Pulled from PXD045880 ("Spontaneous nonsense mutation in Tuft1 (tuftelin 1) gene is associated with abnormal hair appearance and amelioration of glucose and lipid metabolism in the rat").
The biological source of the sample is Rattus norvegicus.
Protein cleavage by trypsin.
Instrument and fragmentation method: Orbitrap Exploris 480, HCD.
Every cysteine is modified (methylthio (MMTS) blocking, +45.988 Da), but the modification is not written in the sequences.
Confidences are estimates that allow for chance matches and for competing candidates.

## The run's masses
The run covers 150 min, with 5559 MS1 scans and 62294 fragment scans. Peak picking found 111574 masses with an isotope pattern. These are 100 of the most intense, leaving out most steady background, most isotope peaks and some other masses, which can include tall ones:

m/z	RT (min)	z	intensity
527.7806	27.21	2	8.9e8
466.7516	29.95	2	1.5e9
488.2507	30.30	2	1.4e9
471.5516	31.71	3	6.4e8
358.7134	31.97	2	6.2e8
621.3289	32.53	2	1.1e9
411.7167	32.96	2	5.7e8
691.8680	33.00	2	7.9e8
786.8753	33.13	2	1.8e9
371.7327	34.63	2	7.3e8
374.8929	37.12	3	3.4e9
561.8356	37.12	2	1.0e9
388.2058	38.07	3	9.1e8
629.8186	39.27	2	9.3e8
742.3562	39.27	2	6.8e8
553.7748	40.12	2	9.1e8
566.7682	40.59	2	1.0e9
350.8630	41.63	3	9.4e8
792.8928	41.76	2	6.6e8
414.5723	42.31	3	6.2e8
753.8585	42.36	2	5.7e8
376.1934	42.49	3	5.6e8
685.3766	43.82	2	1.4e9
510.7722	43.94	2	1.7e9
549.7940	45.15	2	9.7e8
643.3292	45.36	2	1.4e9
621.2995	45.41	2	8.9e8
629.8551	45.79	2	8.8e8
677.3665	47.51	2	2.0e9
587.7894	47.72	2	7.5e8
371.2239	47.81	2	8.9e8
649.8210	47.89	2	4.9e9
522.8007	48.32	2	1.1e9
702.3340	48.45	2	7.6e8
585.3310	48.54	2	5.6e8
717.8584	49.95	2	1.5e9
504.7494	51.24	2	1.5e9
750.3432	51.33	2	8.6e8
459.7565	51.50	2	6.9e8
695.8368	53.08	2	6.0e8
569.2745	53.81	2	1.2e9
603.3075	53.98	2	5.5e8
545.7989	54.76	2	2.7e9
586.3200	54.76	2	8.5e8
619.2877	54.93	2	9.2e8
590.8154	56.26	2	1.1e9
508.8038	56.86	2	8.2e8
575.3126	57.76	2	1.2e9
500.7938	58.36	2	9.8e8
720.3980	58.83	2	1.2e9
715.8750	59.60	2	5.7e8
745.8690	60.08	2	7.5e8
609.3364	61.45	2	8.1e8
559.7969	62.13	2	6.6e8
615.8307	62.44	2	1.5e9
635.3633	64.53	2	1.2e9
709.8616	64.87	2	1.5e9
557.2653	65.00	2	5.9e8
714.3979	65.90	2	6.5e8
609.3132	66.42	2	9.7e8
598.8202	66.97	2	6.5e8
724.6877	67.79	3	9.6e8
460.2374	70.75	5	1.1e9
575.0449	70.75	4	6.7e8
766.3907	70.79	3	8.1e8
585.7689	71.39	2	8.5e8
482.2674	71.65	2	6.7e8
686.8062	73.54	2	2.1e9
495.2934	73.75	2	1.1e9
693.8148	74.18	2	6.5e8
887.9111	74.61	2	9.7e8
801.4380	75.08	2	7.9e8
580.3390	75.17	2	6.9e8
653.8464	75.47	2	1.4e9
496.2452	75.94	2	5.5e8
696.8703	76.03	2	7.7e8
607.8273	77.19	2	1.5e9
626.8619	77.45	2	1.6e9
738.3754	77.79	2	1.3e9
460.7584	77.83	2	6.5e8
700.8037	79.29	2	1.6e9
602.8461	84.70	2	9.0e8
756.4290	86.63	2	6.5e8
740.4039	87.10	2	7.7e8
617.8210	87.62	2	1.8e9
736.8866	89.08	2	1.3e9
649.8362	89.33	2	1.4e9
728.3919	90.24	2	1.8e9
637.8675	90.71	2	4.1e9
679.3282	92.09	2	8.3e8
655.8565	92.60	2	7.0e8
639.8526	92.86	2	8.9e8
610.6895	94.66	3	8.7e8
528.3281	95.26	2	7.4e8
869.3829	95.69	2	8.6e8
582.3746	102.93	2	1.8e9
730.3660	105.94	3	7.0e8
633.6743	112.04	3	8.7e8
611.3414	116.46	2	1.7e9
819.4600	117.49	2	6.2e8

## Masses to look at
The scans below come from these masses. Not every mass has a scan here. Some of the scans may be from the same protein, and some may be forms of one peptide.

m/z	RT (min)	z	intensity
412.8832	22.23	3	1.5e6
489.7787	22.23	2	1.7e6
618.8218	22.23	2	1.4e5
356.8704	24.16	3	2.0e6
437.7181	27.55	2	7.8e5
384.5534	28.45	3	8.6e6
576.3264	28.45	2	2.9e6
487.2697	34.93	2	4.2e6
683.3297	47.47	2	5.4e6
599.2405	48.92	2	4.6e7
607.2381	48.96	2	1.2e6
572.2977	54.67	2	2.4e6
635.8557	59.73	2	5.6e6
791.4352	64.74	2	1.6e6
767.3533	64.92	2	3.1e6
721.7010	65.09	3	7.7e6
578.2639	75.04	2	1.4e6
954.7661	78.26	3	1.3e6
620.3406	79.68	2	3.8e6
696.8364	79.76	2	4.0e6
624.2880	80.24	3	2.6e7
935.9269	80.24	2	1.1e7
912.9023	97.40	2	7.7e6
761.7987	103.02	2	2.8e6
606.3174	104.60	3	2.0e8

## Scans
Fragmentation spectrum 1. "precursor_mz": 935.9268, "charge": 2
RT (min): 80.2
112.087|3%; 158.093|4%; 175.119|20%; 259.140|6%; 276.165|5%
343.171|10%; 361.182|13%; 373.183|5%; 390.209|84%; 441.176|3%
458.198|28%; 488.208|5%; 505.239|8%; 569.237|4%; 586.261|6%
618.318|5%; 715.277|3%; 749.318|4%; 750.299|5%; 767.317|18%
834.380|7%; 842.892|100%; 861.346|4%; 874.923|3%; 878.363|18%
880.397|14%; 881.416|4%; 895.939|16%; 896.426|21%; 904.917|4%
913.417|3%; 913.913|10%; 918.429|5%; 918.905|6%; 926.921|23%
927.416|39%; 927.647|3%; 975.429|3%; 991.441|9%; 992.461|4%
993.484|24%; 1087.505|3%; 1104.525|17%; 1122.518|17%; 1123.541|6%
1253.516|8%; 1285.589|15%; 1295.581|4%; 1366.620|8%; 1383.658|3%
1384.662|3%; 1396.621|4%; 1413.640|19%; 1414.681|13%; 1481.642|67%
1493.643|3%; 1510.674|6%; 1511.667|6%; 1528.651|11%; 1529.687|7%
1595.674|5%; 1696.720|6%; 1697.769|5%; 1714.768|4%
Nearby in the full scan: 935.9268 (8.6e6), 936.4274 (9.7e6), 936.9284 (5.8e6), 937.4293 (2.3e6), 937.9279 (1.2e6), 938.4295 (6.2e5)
What each peak is: [(175.119, "y1"), (276.165, "y2"), (390.209, "y3"), (505.239, "y4"), (618.318, "y5"), (767.317, "y6"), (880.397, "y7"), (993.484, "y8"), (1122.518, "y9"), (1285.589, "y10"), (1413.640, "y11"), (1528.651, "y12"), (842.892, "y13^2"), (343.171, "b3"), (458.198, "b4"), (586.261, "b5"), (749.318, "b6"), (878.363, "b7"), (991.441, "b8"), (1104.525, "b9"), (1253.516, "b10"), (1366.620, "b11"), (1481.642, "b12"), (1595.674, "b13"), (1696.720, "b14"), (158.093, "y1-NH3"), (259.140, "y2-NH3"), (373.183, "y3-NH3"), (488.208, "y4-NH3"), (750.299, "y6-NH3"), (1396.621, "y11-NH3"), (1510.674, "y12-H2O"), (1511.667, "y12-NH3"), (834.380, "y13-NH3^2"), (441.176, "b4-NH3"), (569.237, "b5-NH3"), (861.346, "b7-NH3"), (1087.505, "b9-NH3"), (926.921, "p-H2O^2"), (927.416, "p-NH3^2"), (112.087, "immonium R-NH3")]
Putative peptide: ADRDQYELLCLDNTR
Chance of being right: 99%
From: Serotransferrin (Tf, P12346)

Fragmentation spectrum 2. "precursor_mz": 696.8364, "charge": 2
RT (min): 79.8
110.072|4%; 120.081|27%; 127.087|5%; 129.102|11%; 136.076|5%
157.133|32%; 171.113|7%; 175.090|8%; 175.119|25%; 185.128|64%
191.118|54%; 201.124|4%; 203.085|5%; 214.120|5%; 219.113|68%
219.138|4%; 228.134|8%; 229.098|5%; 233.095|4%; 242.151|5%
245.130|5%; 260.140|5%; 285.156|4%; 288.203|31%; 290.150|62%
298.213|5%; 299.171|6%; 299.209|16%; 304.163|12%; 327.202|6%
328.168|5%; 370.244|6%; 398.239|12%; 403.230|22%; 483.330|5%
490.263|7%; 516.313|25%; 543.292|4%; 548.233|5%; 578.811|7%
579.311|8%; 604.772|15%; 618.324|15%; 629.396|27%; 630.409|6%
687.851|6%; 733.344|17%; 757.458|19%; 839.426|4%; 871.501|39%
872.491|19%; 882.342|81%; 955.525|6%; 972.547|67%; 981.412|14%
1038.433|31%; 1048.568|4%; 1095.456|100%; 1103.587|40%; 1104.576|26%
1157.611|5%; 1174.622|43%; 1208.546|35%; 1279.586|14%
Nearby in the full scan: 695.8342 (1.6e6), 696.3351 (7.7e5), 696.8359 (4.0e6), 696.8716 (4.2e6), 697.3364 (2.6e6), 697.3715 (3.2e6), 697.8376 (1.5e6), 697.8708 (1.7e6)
What each peak is: [(175.119, "y1"), (288.203, "y2"), (403.230, "y3"), (490.263, "y4"), (618.324, "y5"), (733.344, "y6"), (882.342, "y7"), (981.412, "y8"), (1038.433, "y9"), (1095.456, "y10"), (548.233, "y10^2"), (1208.546, "y11"), (604.772, "y11^2"), (1279.586, "y12"), (185.128, "b2"), (298.213, "b3"), (157.133, "a2"), (171.113, "LG internal"), (214.120, "GGV internal"), (228.134, "LGG internal"), (242.151, "ALG internal"), (299.171, "ALGG internal"), (327.202, "LGGV internal")]
Putative peptide: IALGGVCDQSDIR
Chance of being right: 99%
From: Lon protease homolog 2, peroxisomal (Lonp2, Q3MIB4)

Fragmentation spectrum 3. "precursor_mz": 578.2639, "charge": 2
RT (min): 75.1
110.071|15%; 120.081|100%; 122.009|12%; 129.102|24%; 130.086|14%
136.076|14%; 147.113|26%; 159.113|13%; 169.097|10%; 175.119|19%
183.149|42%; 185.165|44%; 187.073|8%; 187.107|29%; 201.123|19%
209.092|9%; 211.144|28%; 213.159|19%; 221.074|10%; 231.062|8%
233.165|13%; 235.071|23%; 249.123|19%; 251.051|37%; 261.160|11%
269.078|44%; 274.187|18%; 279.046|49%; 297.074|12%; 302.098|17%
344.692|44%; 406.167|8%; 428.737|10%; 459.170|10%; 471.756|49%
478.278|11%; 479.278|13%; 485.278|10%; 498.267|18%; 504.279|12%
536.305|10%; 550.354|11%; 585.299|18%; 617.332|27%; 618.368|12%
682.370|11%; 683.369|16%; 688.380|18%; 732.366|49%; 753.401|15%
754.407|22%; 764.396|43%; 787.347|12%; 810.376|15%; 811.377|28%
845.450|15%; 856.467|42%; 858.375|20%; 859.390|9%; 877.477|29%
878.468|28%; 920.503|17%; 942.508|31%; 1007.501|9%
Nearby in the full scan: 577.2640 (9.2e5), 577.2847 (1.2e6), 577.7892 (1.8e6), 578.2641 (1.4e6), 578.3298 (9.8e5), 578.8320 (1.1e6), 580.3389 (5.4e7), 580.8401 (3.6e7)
What each peak is: [(147.113, "y1"), (764.396, "y6"), (877.477, "y7"), (279.046, "b2"), (129.102, "y1-H2O"), (130.086, "y1-NH3"), (122.009, "a1"), (251.051, "a2"), (120.081, "immonium F")]
Putative peptide: CELFDQNLK
Chance of being right: 99%
From: Trafficking protein particle complex subunit 4 (Trappc4, Q69BT7)

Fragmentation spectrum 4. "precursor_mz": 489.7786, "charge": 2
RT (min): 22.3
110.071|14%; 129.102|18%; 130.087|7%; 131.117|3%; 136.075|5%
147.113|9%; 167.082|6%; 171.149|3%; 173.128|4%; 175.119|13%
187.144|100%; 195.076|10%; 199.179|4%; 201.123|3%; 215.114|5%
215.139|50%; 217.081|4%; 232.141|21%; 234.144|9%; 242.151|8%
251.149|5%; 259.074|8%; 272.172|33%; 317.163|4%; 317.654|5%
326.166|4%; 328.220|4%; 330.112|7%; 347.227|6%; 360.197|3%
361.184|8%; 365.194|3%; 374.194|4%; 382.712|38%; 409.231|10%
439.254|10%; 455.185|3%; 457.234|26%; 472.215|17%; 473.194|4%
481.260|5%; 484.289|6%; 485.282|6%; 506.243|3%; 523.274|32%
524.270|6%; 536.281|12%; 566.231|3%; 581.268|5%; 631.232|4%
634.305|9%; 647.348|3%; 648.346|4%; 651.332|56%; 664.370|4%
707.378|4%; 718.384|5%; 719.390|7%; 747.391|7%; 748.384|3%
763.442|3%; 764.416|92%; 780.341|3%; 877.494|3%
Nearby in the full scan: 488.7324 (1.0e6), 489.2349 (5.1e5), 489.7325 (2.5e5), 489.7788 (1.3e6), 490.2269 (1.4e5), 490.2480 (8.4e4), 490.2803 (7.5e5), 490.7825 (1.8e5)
What each peak is: [(175.119, "y1"), (272.172, "y2"), (409.231, "y3"), (523.274, "y4"), (651.332, "y5"), (326.166, "y5^2"), (764.416, "y6"), (382.712, "y6^2"), (877.494, "y7"), (439.254, "y7^2"), (215.139, "b2"), (328.220, "b3"), (707.378, "b6"), (506.243, "y4-NH3"), (634.305, "y5-NH3"), (317.654, "y5-NH3^2"), (747.391, "y6-NH3"), (187.144, "a2"), (481.260, "p-NH3^2"), (242.151, "LQ internal"), (110.071, "immonium H")]
Putative peptide: TLLQNHPR
Chance of being right: 99%
From: Carnitine O-acetyltransferase (Crat, Q704S8)

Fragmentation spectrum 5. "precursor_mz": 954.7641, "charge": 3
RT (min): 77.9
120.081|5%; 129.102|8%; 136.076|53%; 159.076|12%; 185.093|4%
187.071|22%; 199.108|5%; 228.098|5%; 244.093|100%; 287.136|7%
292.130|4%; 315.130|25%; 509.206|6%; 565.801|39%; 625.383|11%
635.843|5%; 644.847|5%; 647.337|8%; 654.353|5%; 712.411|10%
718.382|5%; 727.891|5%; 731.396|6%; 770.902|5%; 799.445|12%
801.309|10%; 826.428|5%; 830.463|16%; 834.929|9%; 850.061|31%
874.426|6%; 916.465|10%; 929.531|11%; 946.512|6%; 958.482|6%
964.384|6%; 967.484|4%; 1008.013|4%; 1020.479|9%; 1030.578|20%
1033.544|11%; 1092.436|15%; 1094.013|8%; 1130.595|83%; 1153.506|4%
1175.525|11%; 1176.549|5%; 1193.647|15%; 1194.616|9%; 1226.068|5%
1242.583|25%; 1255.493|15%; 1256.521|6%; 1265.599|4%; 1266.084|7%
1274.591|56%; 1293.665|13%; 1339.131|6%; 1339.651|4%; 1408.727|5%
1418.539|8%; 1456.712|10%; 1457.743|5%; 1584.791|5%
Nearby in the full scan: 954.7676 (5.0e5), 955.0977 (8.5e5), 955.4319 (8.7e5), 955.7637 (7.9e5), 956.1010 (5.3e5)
What each peak is: [(625.383, "y5"), (712.411, "y6"), (799.445, "y7"), (946.512, "y8"), (1033.544, "y9"), (1130.595, "y10"), (565.801, "y10^2"), (1293.665, "y11"), (647.337, "y11^2"), (1456.712, "y12"), (1584.791, "y13"), (874.426, "y14^2"), (1020.479, "y16^2"), (1094.013, "y17^2"), (1175.525, "y18^2"), (1226.068, "y19^2"), (1274.591, "y20^2"), (187.071, "b2"), (244.093, "b3"), (315.130, "b4"), (129.102, "y1-H2O"), (1242.583, "y20-CH4SO^2"), (1266.084, "y20-NH3^2"), (159.076, "a2"), (287.136, "a4"), (185.093, "PS internal"), (199.108, "PT internal"), (292.130, "YQ internal"), (509.206, "PTYM(ox) internal"), (801.309, "PTYM(ox)YE internal"), (120.081, "immonium F"), (136.076, "immonium Y")]
Putative peptide: DAGAPTYM(ox)YEYQYYPSFSSPQRPK
Chance of being right: 99%
From: Liver carboxylesterase 1F (Ces1f, Q64573)

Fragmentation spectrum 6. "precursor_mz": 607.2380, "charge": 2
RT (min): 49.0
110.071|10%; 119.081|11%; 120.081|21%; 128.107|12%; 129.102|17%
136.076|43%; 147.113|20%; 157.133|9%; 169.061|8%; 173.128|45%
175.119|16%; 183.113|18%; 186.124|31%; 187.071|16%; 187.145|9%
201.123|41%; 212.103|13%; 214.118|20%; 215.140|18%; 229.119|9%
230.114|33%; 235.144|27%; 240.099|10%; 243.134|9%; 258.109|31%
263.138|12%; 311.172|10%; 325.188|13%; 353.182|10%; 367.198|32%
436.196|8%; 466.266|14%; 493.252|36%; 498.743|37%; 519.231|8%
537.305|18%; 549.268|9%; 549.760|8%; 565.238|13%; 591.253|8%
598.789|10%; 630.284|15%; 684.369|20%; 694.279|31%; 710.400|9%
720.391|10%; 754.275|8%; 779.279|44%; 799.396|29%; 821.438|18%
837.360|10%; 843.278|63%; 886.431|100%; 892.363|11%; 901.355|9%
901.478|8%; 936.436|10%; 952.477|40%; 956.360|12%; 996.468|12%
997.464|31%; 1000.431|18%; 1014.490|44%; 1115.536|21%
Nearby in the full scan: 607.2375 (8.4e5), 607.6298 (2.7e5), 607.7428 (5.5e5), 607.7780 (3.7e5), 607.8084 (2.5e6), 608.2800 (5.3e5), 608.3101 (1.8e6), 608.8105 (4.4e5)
What each peak is: [(175.119, "y1"), (436.196, "y3"), (565.238, "y4"), (694.279, "y5"), (843.278, "y6"), (956.360, "y7"), (187.071, "b2"), (258.109, "b3"), (630.284, "y5-CH4SO"), (779.279, "y6-CH4SO"), (892.363, "y7-CH4SO"), (169.061, "b2-H2O"), (240.099, "b3-H2O"), (353.182, "b4-H2O"), (230.114, "a3")]
Putative peptide: EGALCEENM(ox)R
Chance of being right: 99%
From: Elongation factor 2 (Eef2, P05197)

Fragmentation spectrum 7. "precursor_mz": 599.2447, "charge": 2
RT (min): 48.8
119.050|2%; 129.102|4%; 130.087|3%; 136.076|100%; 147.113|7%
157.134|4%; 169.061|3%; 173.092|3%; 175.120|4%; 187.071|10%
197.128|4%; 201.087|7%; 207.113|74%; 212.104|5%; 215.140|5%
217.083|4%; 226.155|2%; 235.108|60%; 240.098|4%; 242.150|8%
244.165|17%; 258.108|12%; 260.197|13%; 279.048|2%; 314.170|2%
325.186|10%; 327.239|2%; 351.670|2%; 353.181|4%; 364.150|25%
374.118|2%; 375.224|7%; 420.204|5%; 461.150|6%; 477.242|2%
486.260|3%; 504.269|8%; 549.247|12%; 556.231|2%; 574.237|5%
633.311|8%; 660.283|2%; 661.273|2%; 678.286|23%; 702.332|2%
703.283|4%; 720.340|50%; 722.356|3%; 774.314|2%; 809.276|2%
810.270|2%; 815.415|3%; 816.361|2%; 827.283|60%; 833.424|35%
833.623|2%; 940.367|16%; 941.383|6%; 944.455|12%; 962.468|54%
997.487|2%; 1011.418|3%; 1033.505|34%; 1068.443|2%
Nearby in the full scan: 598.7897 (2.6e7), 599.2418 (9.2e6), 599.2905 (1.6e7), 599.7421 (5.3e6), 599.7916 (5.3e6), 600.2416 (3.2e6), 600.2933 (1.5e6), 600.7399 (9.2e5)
Relative to scan 6, the neutral mass is about 15.99 Da lighter. The peaks in common include scan 6's b2, b3 and y1. Shifted by that mass: scan 6's y3 to 420.204, y4 to 549.247, y5 to 678.286, y6 to 827.283, y7 to 940.367.
What each peak is: [(175.120, "y1"), (420.204, "y3"), (549.247, "y4"), (678.286, "y5"), (827.283, "y6"), (940.367, "y7"), (1011.418, "y8"), (1068.443, "y9"), (187.071, "b2"), (258.108, "b3"), (660.283, "y5-H2O"), (661.273, "y5-NH3"), (809.276, "y6-H2O"), (810.270, "y6-NH3"), (169.061, "b2-H2O"), (240.098, "b3-H2O"), (353.181, "b4-H2O"), (242.150, "GAL internal")]
Putative peptide: EGALCEENMR
Chance of being right: 90%
From: Elongation factor 2 (Eef2, P05197)
Probably mixed in: YAELSEEDLK [z=2] - y1 147.113, b2 235.108, y2 260.197, b3 364.150, y3 375.224, y4 504.269, y5 633.311, y6 720.340, y7 833.424, y8 962.468, y9 1033.505

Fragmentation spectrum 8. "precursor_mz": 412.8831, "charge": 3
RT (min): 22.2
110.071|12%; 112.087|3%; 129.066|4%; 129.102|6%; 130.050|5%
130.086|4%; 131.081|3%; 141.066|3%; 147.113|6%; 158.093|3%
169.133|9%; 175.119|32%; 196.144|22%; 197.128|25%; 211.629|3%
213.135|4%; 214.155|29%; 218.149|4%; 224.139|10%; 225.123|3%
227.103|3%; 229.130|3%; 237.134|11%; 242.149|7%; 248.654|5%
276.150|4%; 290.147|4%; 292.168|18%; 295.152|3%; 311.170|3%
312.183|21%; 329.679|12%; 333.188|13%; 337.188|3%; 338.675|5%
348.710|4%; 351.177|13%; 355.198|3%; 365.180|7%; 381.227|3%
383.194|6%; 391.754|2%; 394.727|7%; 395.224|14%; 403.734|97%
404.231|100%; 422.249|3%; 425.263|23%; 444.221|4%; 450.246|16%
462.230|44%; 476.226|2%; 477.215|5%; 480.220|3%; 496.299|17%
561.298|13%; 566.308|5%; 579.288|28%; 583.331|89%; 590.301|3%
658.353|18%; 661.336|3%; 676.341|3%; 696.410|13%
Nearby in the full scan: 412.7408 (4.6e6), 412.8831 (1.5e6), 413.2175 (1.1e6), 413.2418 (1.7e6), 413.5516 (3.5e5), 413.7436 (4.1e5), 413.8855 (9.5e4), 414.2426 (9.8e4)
What each peak is: [(175.119, "y1"), (333.188, "y3"), (462.230, "y4"), (561.298, "y5"), (658.353, "y6"), (329.679, "y6^2"), (237.134, "b2"), (351.177, "b3"), (450.246, "b4"), (579.288, "b5"), (290.147, "b5^2"), (676.341, "b6"), (338.675, "b6^2"), (158.093, "y1-NH3"), (229.130, "y2-NH3"), (444.221, "y4-H2O"), (422.249, "a4"), (480.220, "HNVE internal"), (110.071, "immonium H"), (112.087, "immonium R-NH3")]
Putative peptide: VHNVEPVESAR
Chance of being right: 99%
From: Nucleobindin-2 (Nucb2, Q9JI85)

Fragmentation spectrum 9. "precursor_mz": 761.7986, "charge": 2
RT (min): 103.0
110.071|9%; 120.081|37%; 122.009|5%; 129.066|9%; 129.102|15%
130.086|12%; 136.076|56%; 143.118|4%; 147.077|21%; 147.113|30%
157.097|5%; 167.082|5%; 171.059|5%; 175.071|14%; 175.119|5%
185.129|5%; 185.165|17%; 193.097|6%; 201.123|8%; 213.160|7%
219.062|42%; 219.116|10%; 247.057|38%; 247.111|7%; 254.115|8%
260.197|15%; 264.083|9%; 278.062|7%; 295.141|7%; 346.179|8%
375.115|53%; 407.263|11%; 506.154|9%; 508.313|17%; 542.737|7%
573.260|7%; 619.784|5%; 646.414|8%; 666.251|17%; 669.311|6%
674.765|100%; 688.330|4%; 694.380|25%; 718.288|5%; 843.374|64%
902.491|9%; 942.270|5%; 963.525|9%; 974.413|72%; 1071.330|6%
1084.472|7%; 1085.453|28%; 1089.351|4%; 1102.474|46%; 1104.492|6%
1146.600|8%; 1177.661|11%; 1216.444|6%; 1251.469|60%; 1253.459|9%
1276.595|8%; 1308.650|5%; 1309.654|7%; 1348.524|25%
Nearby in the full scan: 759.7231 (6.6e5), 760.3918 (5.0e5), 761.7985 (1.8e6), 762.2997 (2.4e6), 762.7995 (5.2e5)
What each peak is: [(147.113, "y1"), (260.197, "y2"), (407.263, "y3"), (508.313, "y4"), (694.380, "y6"), (843.374, "y7"), (974.413, "y8"), (1102.474, "y9"), (1251.469, "y10"), (1348.524, "y11"), (674.765, "y11^2"), (718.288, "y12^2"), (175.071, "b2"), (129.102, "y1-H2O"), (130.086, "y1-NH3"), (1085.453, "y9-NH3"), (542.737, "y9-H2O^2"), (666.251, "y11-NH3^2"), (254.115, "b3-H2O"), (147.077, "a2"), (219.062, "PC-CO internal"), (247.057, "PC internal"), (278.062, "CQ internal"), (375.115, "PCQ internal"), (506.154, "PCQM internal"), (120.081, "immonium F")]
Putative peptide: SSPCQMCGETFLK
Chance of being right: 99%
From: Tetraspanin-31 (Tspan31, Q5U1V9)

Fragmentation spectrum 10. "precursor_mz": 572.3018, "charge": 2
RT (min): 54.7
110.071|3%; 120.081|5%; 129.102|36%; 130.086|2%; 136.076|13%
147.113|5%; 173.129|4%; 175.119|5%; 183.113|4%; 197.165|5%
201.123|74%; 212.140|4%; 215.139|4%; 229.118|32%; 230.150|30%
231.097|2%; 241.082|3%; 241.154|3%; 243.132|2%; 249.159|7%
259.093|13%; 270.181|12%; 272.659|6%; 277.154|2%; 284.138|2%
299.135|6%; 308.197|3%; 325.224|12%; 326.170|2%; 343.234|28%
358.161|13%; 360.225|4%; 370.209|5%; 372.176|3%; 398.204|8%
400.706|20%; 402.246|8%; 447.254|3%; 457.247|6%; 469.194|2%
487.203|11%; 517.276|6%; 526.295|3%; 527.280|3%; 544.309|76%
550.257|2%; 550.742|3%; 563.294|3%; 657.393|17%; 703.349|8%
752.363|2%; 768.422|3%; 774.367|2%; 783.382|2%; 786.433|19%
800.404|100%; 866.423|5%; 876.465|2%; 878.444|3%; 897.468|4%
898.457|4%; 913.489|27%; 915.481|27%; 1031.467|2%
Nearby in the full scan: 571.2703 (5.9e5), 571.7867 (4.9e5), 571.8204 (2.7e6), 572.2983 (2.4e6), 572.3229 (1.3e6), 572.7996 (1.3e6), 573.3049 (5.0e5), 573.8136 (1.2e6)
What each peak is: [(147.113, "y1"), (360.225, "y3"), (447.254, "y4"), (544.309, "y5"), (272.659, "y5^2"), (657.393, "y6"), (786.433, "y7"), (915.481, "y8"), (229.118, "b2"), (358.161, "b3"), (487.203, "b4"), (129.102, "y1-H2O"), (130.086, "y1-NH3"), (526.295, "y5-H2O"), (527.280, "y5-NH3"), (768.422, "y7-H2O"), (897.468, "y8-H2O"), (898.457, "y8-NH3"), (469.194, "b4-H2O"), (201.123, "a2"), (563.294, "p-H2O^2"), (215.139, "LE-CO internal"), (231.097, "EE-CO internal"), (241.082, "EE-H2O internal"), (243.132, "LE internal"), (259.093, "EE internal"), (299.135, "PSN internal"), (372.176, "LEE internal"), (398.204, "PSNV internal")]
Putative peptide: DLEEIPSNVK
Chance of being right: 99%
From: Lon protease homolog 2, peroxisomal (Lonp2, Q3MIB4)

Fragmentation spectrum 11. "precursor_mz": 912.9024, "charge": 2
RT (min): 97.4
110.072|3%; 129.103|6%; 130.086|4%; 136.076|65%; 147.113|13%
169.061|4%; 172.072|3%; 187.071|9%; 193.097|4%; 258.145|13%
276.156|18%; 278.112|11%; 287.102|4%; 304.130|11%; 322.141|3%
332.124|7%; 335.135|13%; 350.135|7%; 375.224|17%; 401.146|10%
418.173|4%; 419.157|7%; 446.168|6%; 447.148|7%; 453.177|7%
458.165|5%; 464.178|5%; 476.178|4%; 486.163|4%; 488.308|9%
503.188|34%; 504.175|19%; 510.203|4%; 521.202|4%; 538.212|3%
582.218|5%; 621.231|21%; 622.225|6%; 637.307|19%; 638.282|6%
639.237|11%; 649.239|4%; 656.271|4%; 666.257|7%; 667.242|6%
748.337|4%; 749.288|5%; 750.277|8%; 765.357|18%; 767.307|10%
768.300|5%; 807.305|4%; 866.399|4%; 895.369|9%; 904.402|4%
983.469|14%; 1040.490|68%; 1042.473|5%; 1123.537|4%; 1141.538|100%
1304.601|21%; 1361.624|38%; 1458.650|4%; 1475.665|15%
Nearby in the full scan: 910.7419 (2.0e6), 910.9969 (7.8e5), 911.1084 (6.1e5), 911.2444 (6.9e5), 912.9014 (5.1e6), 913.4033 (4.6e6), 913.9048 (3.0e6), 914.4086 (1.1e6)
What each peak is: [(147.113, "y1"), (276.156, "y2"), (375.224, "y3"), (488.308, "y4"), (637.307, "y5"), (765.357, "y6"), (983.469, "y8"), (1040.490, "y9"), (1141.538, "y10"), (1304.601, "y11"), (1361.624, "y12"), (1475.665, "y13"), (187.071, "b2"), (350.135, "b3"), (464.178, "b4"), (521.202, "b5"), (129.103, "y1-H2O"), (130.086, "y1-NH3"), (258.145, "y2-H2O"), (748.337, "y6-NH3"), (1123.537, "y10-H2O"), (1458.650, "y13-NH3"), (169.061, "b2-H2O"), (332.124, "b3-H2O"), (446.168, "b4-H2O"), (447.148, "b4-NH3"), (503.188, "b5-H2O"), (504.175, "b5-NH3"), (666.257, "b6-H2O"), (667.242, "b6-NH3"), (322.141, "a3"), (172.072, "NG internal"), (278.112, "YN internal"), (335.135, "GYN internal"), (538.212, "FQCL internal"), (136.076, "immonium Y")]
Putative peptide: EGYNGYTGAFQCLVEK
Chance of being right: 99%
From: Serotransferrin (Tf, P12346)

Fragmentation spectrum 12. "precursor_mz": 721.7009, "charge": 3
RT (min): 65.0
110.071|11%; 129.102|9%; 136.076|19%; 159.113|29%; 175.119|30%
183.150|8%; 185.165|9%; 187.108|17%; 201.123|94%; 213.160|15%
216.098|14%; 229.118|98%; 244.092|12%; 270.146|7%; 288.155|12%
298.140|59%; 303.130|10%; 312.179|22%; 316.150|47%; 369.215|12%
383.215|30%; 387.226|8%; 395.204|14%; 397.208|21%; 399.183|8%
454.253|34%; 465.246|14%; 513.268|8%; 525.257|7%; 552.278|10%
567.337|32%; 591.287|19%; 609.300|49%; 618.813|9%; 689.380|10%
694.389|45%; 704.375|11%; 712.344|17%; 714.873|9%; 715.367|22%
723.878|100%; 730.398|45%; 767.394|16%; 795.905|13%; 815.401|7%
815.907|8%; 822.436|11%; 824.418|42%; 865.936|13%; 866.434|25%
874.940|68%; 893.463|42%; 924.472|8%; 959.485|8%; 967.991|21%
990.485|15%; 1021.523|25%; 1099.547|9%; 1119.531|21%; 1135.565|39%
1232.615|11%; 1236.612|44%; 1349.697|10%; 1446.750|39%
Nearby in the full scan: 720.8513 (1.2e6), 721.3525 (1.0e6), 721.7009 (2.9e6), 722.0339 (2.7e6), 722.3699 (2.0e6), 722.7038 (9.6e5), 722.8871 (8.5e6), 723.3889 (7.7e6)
What each peak is: [(175.119, "y1"), (312.179, "y2"), (383.215, "y3"), (454.253, "y4"), (567.337, "y5"), (730.398, "y6"), (893.463, "y7"), (1021.523, "y8"), (1135.565, "y9"), (1236.612, "y10"), (618.813, "y10^2"), (1349.697, "y11"), (1446.750, "y12"), (723.878, "y12^2"), (767.394, "y13^2"), (795.905, "y14^2"), (824.418, "y15^2"), (874.940, "y16^2"), (924.472, "y17^2"), (967.991, "y18^2"), (229.118, "b2"), (316.150, "b3"), (714.873, "y12-H2O^2"), (715.367, "y12-NH3^2"), (815.907, "y15-NH3^2"), (865.936, "y16-H2O^2"), (866.434, "y16-NH3^2"), (959.485, "y18-NH3^2"), (298.140, "b3-H2O"), (397.208, "b4-H2O"), (201.123, "a2"), (288.155, "a3"), (159.113, "SV-CO internal"), (187.108, "SV internal"), (216.098, "TN internal"), (303.130, "TGGS internal"), (110.071, "immonium H"), (136.076, "immonium Y")]
Putative peptide: VESVTGGSPLTNQYYLAAHR
Chance of being right: 99%
From: All-trans-retinol 13,14-reductase (Retsat, Q8VHE9)

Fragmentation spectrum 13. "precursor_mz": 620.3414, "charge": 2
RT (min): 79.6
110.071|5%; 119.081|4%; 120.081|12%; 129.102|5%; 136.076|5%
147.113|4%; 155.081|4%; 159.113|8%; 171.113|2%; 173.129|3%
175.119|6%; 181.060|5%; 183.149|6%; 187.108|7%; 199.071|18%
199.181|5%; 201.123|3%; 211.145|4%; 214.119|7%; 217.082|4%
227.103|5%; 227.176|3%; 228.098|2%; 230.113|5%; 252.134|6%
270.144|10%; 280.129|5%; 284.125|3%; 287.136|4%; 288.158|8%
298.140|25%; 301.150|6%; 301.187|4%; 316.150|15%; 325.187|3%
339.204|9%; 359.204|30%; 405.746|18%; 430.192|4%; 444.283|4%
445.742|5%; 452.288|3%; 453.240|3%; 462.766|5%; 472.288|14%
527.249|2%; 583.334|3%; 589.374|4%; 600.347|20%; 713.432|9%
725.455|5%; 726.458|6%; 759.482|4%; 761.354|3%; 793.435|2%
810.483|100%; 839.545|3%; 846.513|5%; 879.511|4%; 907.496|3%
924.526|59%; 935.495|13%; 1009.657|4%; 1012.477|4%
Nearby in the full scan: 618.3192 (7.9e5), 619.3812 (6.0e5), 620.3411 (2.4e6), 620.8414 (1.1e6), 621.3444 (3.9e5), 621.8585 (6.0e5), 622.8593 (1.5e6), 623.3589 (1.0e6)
What each peak is: [(175.119, "y1"), (359.204, "y3"), (472.288, "y4"), (600.347, "y5"), (713.432, "y6"), (810.483, "y7"), (405.746, "y7^2"), (924.526, "y8"), (462.766, "y8^2"), (217.082, "b2"), (316.150, "b3"), (430.192, "b4"), (527.249, "b5"), (907.496, "y8-NH3"), (199.071, "b2-H2O"), (298.140, "b3-H2O"), (288.158, "a3"), (159.113, "SV-CO internal"), (183.149, "PI-CO internal"), (187.108, "SV internal"), (211.145, "PI internal"), (214.119, "VN internal"), (301.150, "SVN internal"), (325.187, "NPI internal"), (339.204, "PIQ internal"), (452.288, "PIQI internal")]
Putative peptide: (ac)-SSVNPIQIPSR
Chance of being right: 99%
From: Lon protease homolog 2, peroxisomal (Lonp2, Q3MIB4)

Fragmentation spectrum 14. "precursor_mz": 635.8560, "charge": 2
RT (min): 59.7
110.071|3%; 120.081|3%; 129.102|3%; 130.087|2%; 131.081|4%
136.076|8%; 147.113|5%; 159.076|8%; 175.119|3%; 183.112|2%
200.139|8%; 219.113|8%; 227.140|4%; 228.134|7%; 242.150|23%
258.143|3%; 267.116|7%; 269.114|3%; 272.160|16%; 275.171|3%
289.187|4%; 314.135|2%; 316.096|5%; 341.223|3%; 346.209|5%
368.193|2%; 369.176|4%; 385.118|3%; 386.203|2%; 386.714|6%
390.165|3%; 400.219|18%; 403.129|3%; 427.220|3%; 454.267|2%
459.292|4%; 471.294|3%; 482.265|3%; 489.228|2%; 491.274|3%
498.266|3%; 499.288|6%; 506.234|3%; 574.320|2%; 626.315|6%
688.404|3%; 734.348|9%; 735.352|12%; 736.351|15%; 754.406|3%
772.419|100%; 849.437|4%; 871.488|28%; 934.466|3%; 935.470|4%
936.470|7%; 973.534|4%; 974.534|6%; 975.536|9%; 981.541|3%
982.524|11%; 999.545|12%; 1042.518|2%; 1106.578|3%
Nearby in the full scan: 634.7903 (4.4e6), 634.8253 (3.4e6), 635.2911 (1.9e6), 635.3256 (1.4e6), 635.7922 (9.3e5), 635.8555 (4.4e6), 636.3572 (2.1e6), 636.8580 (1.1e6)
What each peak is: [(147.113, "y1"), (275.171, "y2"), (346.209, "y3"), (459.292, "y4"), (574.320, "y5"), (772.419, "y7"), (386.714, "y7^2"), (871.488, "y8"), (999.545, "y9"), (159.076, "b2"), (272.160, "b3"), (400.219, "b4"), (499.288, "b5"), (129.102, "y1-H2O"), (130.087, "y1-NH3"), (258.143, "y2-NH3"), (754.406, "y7-H2O"), (981.541, "y9-H2O"), (982.524, "y9-NH3"), (491.274, "y9-H2O^2"), (482.265, "b5-NH3"), (1106.578, "b11-H2O"), (131.081, "a2"), (471.294, "a5"), (200.139, "QV-CO internal"), (228.134, "QV internal"), (242.150, "IQ internal"), (314.135, "PTD internal"), (427.220, "PTDL internal"), (626.315, "PTDLAQ internal")]
Putative peptide: SAIQVPTDLAQK
Chance of being right: 99%
From: small monomeric GTPase (Rab33b, A6JV69)

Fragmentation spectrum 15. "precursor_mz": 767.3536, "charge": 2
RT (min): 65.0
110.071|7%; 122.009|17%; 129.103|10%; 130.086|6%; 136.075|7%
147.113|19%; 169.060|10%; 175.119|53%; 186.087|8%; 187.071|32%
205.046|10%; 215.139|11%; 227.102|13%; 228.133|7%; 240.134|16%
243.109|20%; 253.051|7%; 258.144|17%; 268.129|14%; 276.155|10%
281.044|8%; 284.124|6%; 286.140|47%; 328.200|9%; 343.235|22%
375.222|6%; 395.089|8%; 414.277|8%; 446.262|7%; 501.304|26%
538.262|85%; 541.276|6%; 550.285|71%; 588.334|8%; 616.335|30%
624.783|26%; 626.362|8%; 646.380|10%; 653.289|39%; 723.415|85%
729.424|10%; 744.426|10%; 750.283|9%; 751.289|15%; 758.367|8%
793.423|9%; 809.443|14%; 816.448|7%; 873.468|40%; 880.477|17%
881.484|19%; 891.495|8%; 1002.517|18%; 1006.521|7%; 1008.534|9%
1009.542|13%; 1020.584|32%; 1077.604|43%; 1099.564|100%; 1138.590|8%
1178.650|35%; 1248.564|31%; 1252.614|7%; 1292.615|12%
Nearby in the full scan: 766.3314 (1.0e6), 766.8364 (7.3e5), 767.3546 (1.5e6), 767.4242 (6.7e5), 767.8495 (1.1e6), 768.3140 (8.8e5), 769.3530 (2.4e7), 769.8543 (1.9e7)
What each peak is: [(147.113, "y1"), (343.235, "y3"), (414.277, "y4"), (501.304, "y5"), (616.335, "y6"), (816.448, "y8"), (873.468, "y9"), (1002.517, "y10"), (1099.564, "y11"), (550.285, "y11^2"), (1248.564, "y12"), (624.783, "y12^2"), (187.071, "b2"), (286.140, "b3"), (129.103, "y1-H2O"), (130.086, "y1-NH3"), (541.276, "y11-H2O^2"), (169.060, "b2-H2O"), (268.129, "b3-H2O"), (258.144, "a3"), (227.102, "PE internal"), (284.124, "PEG internal")]
Putative peptide: EGVCPEGSIDSAPVK
Chance of being right: 99%
From: Serotransferrin (Tf, P12346)

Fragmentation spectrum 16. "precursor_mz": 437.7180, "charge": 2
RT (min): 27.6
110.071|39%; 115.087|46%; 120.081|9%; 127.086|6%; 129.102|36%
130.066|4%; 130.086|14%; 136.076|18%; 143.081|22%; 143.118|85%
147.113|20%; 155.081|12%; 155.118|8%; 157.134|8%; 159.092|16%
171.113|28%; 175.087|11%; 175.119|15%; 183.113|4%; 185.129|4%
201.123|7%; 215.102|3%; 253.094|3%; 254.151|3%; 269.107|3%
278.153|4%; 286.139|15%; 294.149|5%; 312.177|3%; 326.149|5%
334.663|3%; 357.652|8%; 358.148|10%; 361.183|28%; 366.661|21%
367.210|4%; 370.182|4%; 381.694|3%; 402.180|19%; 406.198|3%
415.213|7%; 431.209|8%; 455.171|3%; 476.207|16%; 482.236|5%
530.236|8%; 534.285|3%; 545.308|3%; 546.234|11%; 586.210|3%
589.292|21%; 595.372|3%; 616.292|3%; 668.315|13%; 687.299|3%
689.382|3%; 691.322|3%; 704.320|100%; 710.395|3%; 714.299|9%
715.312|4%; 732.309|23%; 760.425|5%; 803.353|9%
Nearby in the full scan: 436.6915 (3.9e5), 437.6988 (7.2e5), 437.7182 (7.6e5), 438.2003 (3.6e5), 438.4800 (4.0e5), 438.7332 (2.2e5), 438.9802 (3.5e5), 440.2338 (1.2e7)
What each peak is: [(175.119, "y1"), (361.183, "y3"), (476.207, "y4"), (589.292, "y5"), (704.320, "y6"), (171.113, "b2"), (286.139, "b3"), (687.299, "y6-NH3"), (143.118, "a2")]
Putative peptide: AVDIDGER
Chance of being right: 95%
From: small monomeric GTPase (Rab33b, A6JV69)

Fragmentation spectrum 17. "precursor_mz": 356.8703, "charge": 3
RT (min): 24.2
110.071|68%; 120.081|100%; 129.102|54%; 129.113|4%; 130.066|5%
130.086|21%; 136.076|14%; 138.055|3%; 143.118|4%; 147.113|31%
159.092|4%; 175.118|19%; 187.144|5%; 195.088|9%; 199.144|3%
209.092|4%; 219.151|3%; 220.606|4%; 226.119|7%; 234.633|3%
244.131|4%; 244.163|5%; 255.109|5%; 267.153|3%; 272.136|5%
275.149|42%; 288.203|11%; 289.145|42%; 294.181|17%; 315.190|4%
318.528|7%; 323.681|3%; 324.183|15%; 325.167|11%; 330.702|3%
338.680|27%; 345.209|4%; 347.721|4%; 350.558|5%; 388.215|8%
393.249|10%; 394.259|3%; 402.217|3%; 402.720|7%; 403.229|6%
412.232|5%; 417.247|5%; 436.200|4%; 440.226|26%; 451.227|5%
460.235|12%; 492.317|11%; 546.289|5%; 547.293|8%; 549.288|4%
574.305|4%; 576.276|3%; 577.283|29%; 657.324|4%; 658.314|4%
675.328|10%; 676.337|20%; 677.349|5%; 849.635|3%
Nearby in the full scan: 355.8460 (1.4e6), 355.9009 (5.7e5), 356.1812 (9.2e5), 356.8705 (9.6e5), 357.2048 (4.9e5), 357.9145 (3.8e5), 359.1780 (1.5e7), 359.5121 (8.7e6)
What each peak is: [(147.113, "y1"), (294.181, "y2"), (393.249, "y3"), (492.317, "y4"), (315.190, "y5^2"), (318.528, "y8^3"), (272.136, "b2"), (440.226, "b4"), (577.283, "b5"), (289.145, "b5^2"), (338.680, "b6^2"), (388.215, "b7^2"), (129.102, "y1-H2O"), (130.086, "y1-NH3"), (255.109, "b2-NH3"), (412.232, "a4"), (549.288, "a5"), (199.144, "VV internal"), (110.071, "immonium H"), (120.081, "immonium F"), (129.113, "immonium R")]
Putative peptide: DRPAHVVFK
Chance of being right: 99%
From: Inhibitor of Bruton tyrosine kinase (Ibtk, A0A8I5ZUJ7)

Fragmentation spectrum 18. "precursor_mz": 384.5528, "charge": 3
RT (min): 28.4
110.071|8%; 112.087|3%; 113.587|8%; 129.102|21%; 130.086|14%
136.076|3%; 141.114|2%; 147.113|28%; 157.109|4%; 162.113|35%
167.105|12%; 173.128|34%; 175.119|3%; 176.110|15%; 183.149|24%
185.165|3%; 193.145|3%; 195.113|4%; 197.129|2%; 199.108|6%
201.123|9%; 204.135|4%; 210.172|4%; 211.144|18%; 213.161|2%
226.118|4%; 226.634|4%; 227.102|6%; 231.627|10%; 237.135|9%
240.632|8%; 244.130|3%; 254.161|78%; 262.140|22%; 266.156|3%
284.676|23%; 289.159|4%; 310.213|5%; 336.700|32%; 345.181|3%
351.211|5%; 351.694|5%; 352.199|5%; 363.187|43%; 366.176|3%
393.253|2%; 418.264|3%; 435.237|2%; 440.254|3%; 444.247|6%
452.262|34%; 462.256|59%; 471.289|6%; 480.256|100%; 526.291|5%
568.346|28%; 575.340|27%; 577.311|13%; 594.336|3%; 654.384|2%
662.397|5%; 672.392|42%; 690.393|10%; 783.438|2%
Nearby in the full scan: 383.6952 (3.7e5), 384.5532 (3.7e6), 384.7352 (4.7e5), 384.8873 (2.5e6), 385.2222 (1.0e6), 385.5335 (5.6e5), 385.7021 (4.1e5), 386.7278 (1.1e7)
What each peak is: [(147.113, "y1"), (262.140, "y2"), (363.187, "y3"), (462.256, "y4"), (575.340, "y5"), (672.392, "y6"), (336.700, "y6^2"), (254.161, "b2"), (351.211, "b3"), (176.110, "b3^2"), (480.256, "b4"), (240.632, "b4^2"), (577.311, "b5"), (289.159, "b5^2"), (690.393, "b6"), (129.102, "y1-H2O"), (130.086, "y1-NH3"), (244.130, "y2-H2O"), (444.247, "y4-H2O"), (654.384, "y6-H2O"), (237.135, "b2-NH3"), (167.105, "b3-H2O^2"), (452.262, "a4"), (662.397, "a6"), (173.128, "VT-CO internal"), (183.149, "PL-CO internal"), (185.165, "LV-CO internal"), (195.113, "PP internal"), (199.108, "PE-CO internal"), (201.123, "VT internal"), (211.144, "PL internal"), (213.161, "LV internal"), (227.102, "PE internal"), (310.213, "PLV internal"), (112.087, "immonium R-NH3")]
Putative peptide: RPPEPLVTDK
Chance of being right: 99%
From: All-trans-retinol 13,14-reductase (Retsat, Q8VHE9)

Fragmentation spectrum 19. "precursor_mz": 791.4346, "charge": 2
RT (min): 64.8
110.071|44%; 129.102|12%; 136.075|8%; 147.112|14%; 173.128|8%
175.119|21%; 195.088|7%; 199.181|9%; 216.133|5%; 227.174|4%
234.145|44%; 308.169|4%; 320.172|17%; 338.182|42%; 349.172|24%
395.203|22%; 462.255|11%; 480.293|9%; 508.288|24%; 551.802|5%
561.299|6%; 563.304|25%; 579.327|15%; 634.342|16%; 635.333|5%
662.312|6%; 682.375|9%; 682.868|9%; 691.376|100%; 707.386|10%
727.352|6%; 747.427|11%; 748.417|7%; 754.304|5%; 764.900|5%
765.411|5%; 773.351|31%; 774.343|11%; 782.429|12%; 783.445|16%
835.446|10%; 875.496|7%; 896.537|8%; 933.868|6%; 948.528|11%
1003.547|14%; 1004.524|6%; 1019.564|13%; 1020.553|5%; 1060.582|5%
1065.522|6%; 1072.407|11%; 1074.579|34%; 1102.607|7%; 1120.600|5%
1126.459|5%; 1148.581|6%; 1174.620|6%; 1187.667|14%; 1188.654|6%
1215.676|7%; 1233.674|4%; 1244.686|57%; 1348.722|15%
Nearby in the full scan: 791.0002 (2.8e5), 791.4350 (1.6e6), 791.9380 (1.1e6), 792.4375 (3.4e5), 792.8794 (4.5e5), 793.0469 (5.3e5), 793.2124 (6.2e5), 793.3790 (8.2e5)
What each peak is: [(147.112, "y1"), (234.145, "y2"), (349.172, "y3"), (462.255, "y4"), (563.304, "y5"), (634.342, "y6"), (747.427, "y7"), (1003.547, "y9"), (1074.579, "y10"), (1187.667, "y11"), (1244.686, "y12"), (691.376, "y13^2"), (338.182, "b3"), (395.203, "b4"), (508.288, "b5"), (579.327, "b6"), (707.386, "b7"), (835.446, "b8"), (948.528, "b9"), (1019.564, "b10"), (1120.600, "b11"), (1348.722, "b13"), (129.102, "y1-H2O"), (216.133, "y2-H2O"), (682.375, "y13-H2O^2"), (682.868, "y13-NH3^2"), (320.172, "b3-H2O"), (1102.607, "b11-H2O"), (551.802, "b11-H2O^2"), (1215.676, "b12-H2O"), (173.128, "a2"), (480.293, "a5"), (782.429, "p-H2O^2"), (195.088, "HG internal"), (110.071, "immonium H")]
Putative peptide: SLHGLAQQLATIDSK
Chance of being right: 99%
From: Cyclic GMP-AMP phosphodiesterase SMPDL3A (Smpdl3a, Q641Z7)

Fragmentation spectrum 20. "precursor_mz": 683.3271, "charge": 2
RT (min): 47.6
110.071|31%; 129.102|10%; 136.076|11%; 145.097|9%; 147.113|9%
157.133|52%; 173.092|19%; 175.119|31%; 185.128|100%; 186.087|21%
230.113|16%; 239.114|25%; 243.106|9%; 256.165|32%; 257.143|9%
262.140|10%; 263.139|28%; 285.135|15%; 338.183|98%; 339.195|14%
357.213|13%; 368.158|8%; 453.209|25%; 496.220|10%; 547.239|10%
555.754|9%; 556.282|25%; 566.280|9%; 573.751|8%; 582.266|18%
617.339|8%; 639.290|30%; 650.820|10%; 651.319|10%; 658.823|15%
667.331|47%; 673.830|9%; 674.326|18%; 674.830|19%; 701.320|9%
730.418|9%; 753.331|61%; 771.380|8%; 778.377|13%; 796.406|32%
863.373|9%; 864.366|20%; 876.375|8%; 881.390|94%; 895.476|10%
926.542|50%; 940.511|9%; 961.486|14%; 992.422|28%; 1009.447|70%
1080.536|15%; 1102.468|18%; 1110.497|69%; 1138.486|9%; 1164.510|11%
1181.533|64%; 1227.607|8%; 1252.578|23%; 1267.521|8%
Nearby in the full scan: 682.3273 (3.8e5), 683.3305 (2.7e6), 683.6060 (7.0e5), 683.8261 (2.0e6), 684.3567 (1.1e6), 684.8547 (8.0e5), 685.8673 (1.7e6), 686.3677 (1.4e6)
What each peak is: [(175.119, "y1"), (338.183, "y2"), (453.209, "y3"), (639.290, "y4"), (753.331, "y5"), (881.390, "y6"), (1009.447, "y7"), (1110.497, "y8"), (555.754, "y8^2"), (1181.533, "y9"), (1252.578, "y10"), (185.128, "b2"), (256.165, "b3"), (357.213, "b4"), (863.373, "y6-H2O"), (864.366, "y6-NH3"), (992.422, "y7-NH3"), (496.220, "y7-H2O^2"), (547.239, "y8-NH3^2"), (1164.510, "y9-NH3"), (582.266, "y9-H2O^2"), (157.133, "a2"), (674.326, "p-H2O^2"), (145.097, "AT-CO internal"), (173.092, "AT internal"), (230.113, "TQ internal"), (136.076, "immonium Y"), (674.830, "p-H2O^2 M+1")]
Putative peptide: LAATQQNWDYR
Chance of being right: 90%
From: DDB1- and CUL4-associated factor 11 (Dcaf11, Q5M9G8)

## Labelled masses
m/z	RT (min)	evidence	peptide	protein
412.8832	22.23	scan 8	VHNVEPVESAR	Nucb2
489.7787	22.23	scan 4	TLLQNHPR	Crat
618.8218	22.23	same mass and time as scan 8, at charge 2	VHNVEPVESAR	Nucb2
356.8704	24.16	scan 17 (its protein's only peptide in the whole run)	DRPAHVVFK	Ibtk (rests on one peptide)
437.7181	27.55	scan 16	AVDIDGER	Rab33b
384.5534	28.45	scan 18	RPPEPLVTDK	Retsat
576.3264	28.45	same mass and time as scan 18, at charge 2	RPPEPLVTDK	Retsat
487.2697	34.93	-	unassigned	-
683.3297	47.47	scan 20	LAATQQNWDYR	Dcaf11
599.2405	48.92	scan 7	EGALCEENMR	Eef2
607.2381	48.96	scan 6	EGALCEENM(ox)R	Eef2
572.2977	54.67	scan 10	DLEEIPSNVK	Lonp2
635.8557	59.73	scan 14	SAIQVPTDLAQK	Rab33b
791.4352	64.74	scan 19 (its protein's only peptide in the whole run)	SLHGLAQQLATIDSK	Smpdl3a (rests on one peptide)
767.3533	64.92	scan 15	EGVCPEGSIDSAPVK	Tf
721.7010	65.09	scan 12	VESVTGGSPLTNQYYLAAHR	Retsat
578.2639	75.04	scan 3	CELFDQNLK	Trappc4
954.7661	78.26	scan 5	DAGAPTYM(ox)YEYQYYPSFSSPQRPK	Ces1f
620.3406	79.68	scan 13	(ac)-SSVNPIQIPSR	Lonp2
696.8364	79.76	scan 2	IALGGVCDQSDIR	Lonp2
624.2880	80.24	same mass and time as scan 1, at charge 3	ADRDQYELLCLDNTR	Tf
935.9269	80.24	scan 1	ADRDQYELLCLDNTR	Tf
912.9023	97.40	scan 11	EGYNGYTGAFQCLVEK	Tf
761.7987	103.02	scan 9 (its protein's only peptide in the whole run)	SSPCQMCGETFLK	Tspan31 (rests on one peptide)
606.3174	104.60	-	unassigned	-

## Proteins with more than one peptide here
- Scans 1, 11 and 15: 3 peptides of Serotransferrin (Tf, P12346). These scans cover residues 237-251, 347-361 and 531-546 of its 698 residues.
- Scans 2, 10 and 13: 3 peptides of Lon protease homolog 2, peroxisomal (Lonp2, Q3MIB4). These scans cover residues 2-12, 399-411 and 807-816 of its 852 residues.
- Scans 12 and 18: 2 peptides of All-trans-retinol 13,14-reductase (Retsat, Q8VHE9). These scans cover residues 38-47 and 511-530 of its 609 residues.
- Scans 14 and 16: 2 peptides of small monomeric GTPase (Rab33b, A6JV69). These scans cover residues 74-81 and 154-165 of its 229 residues.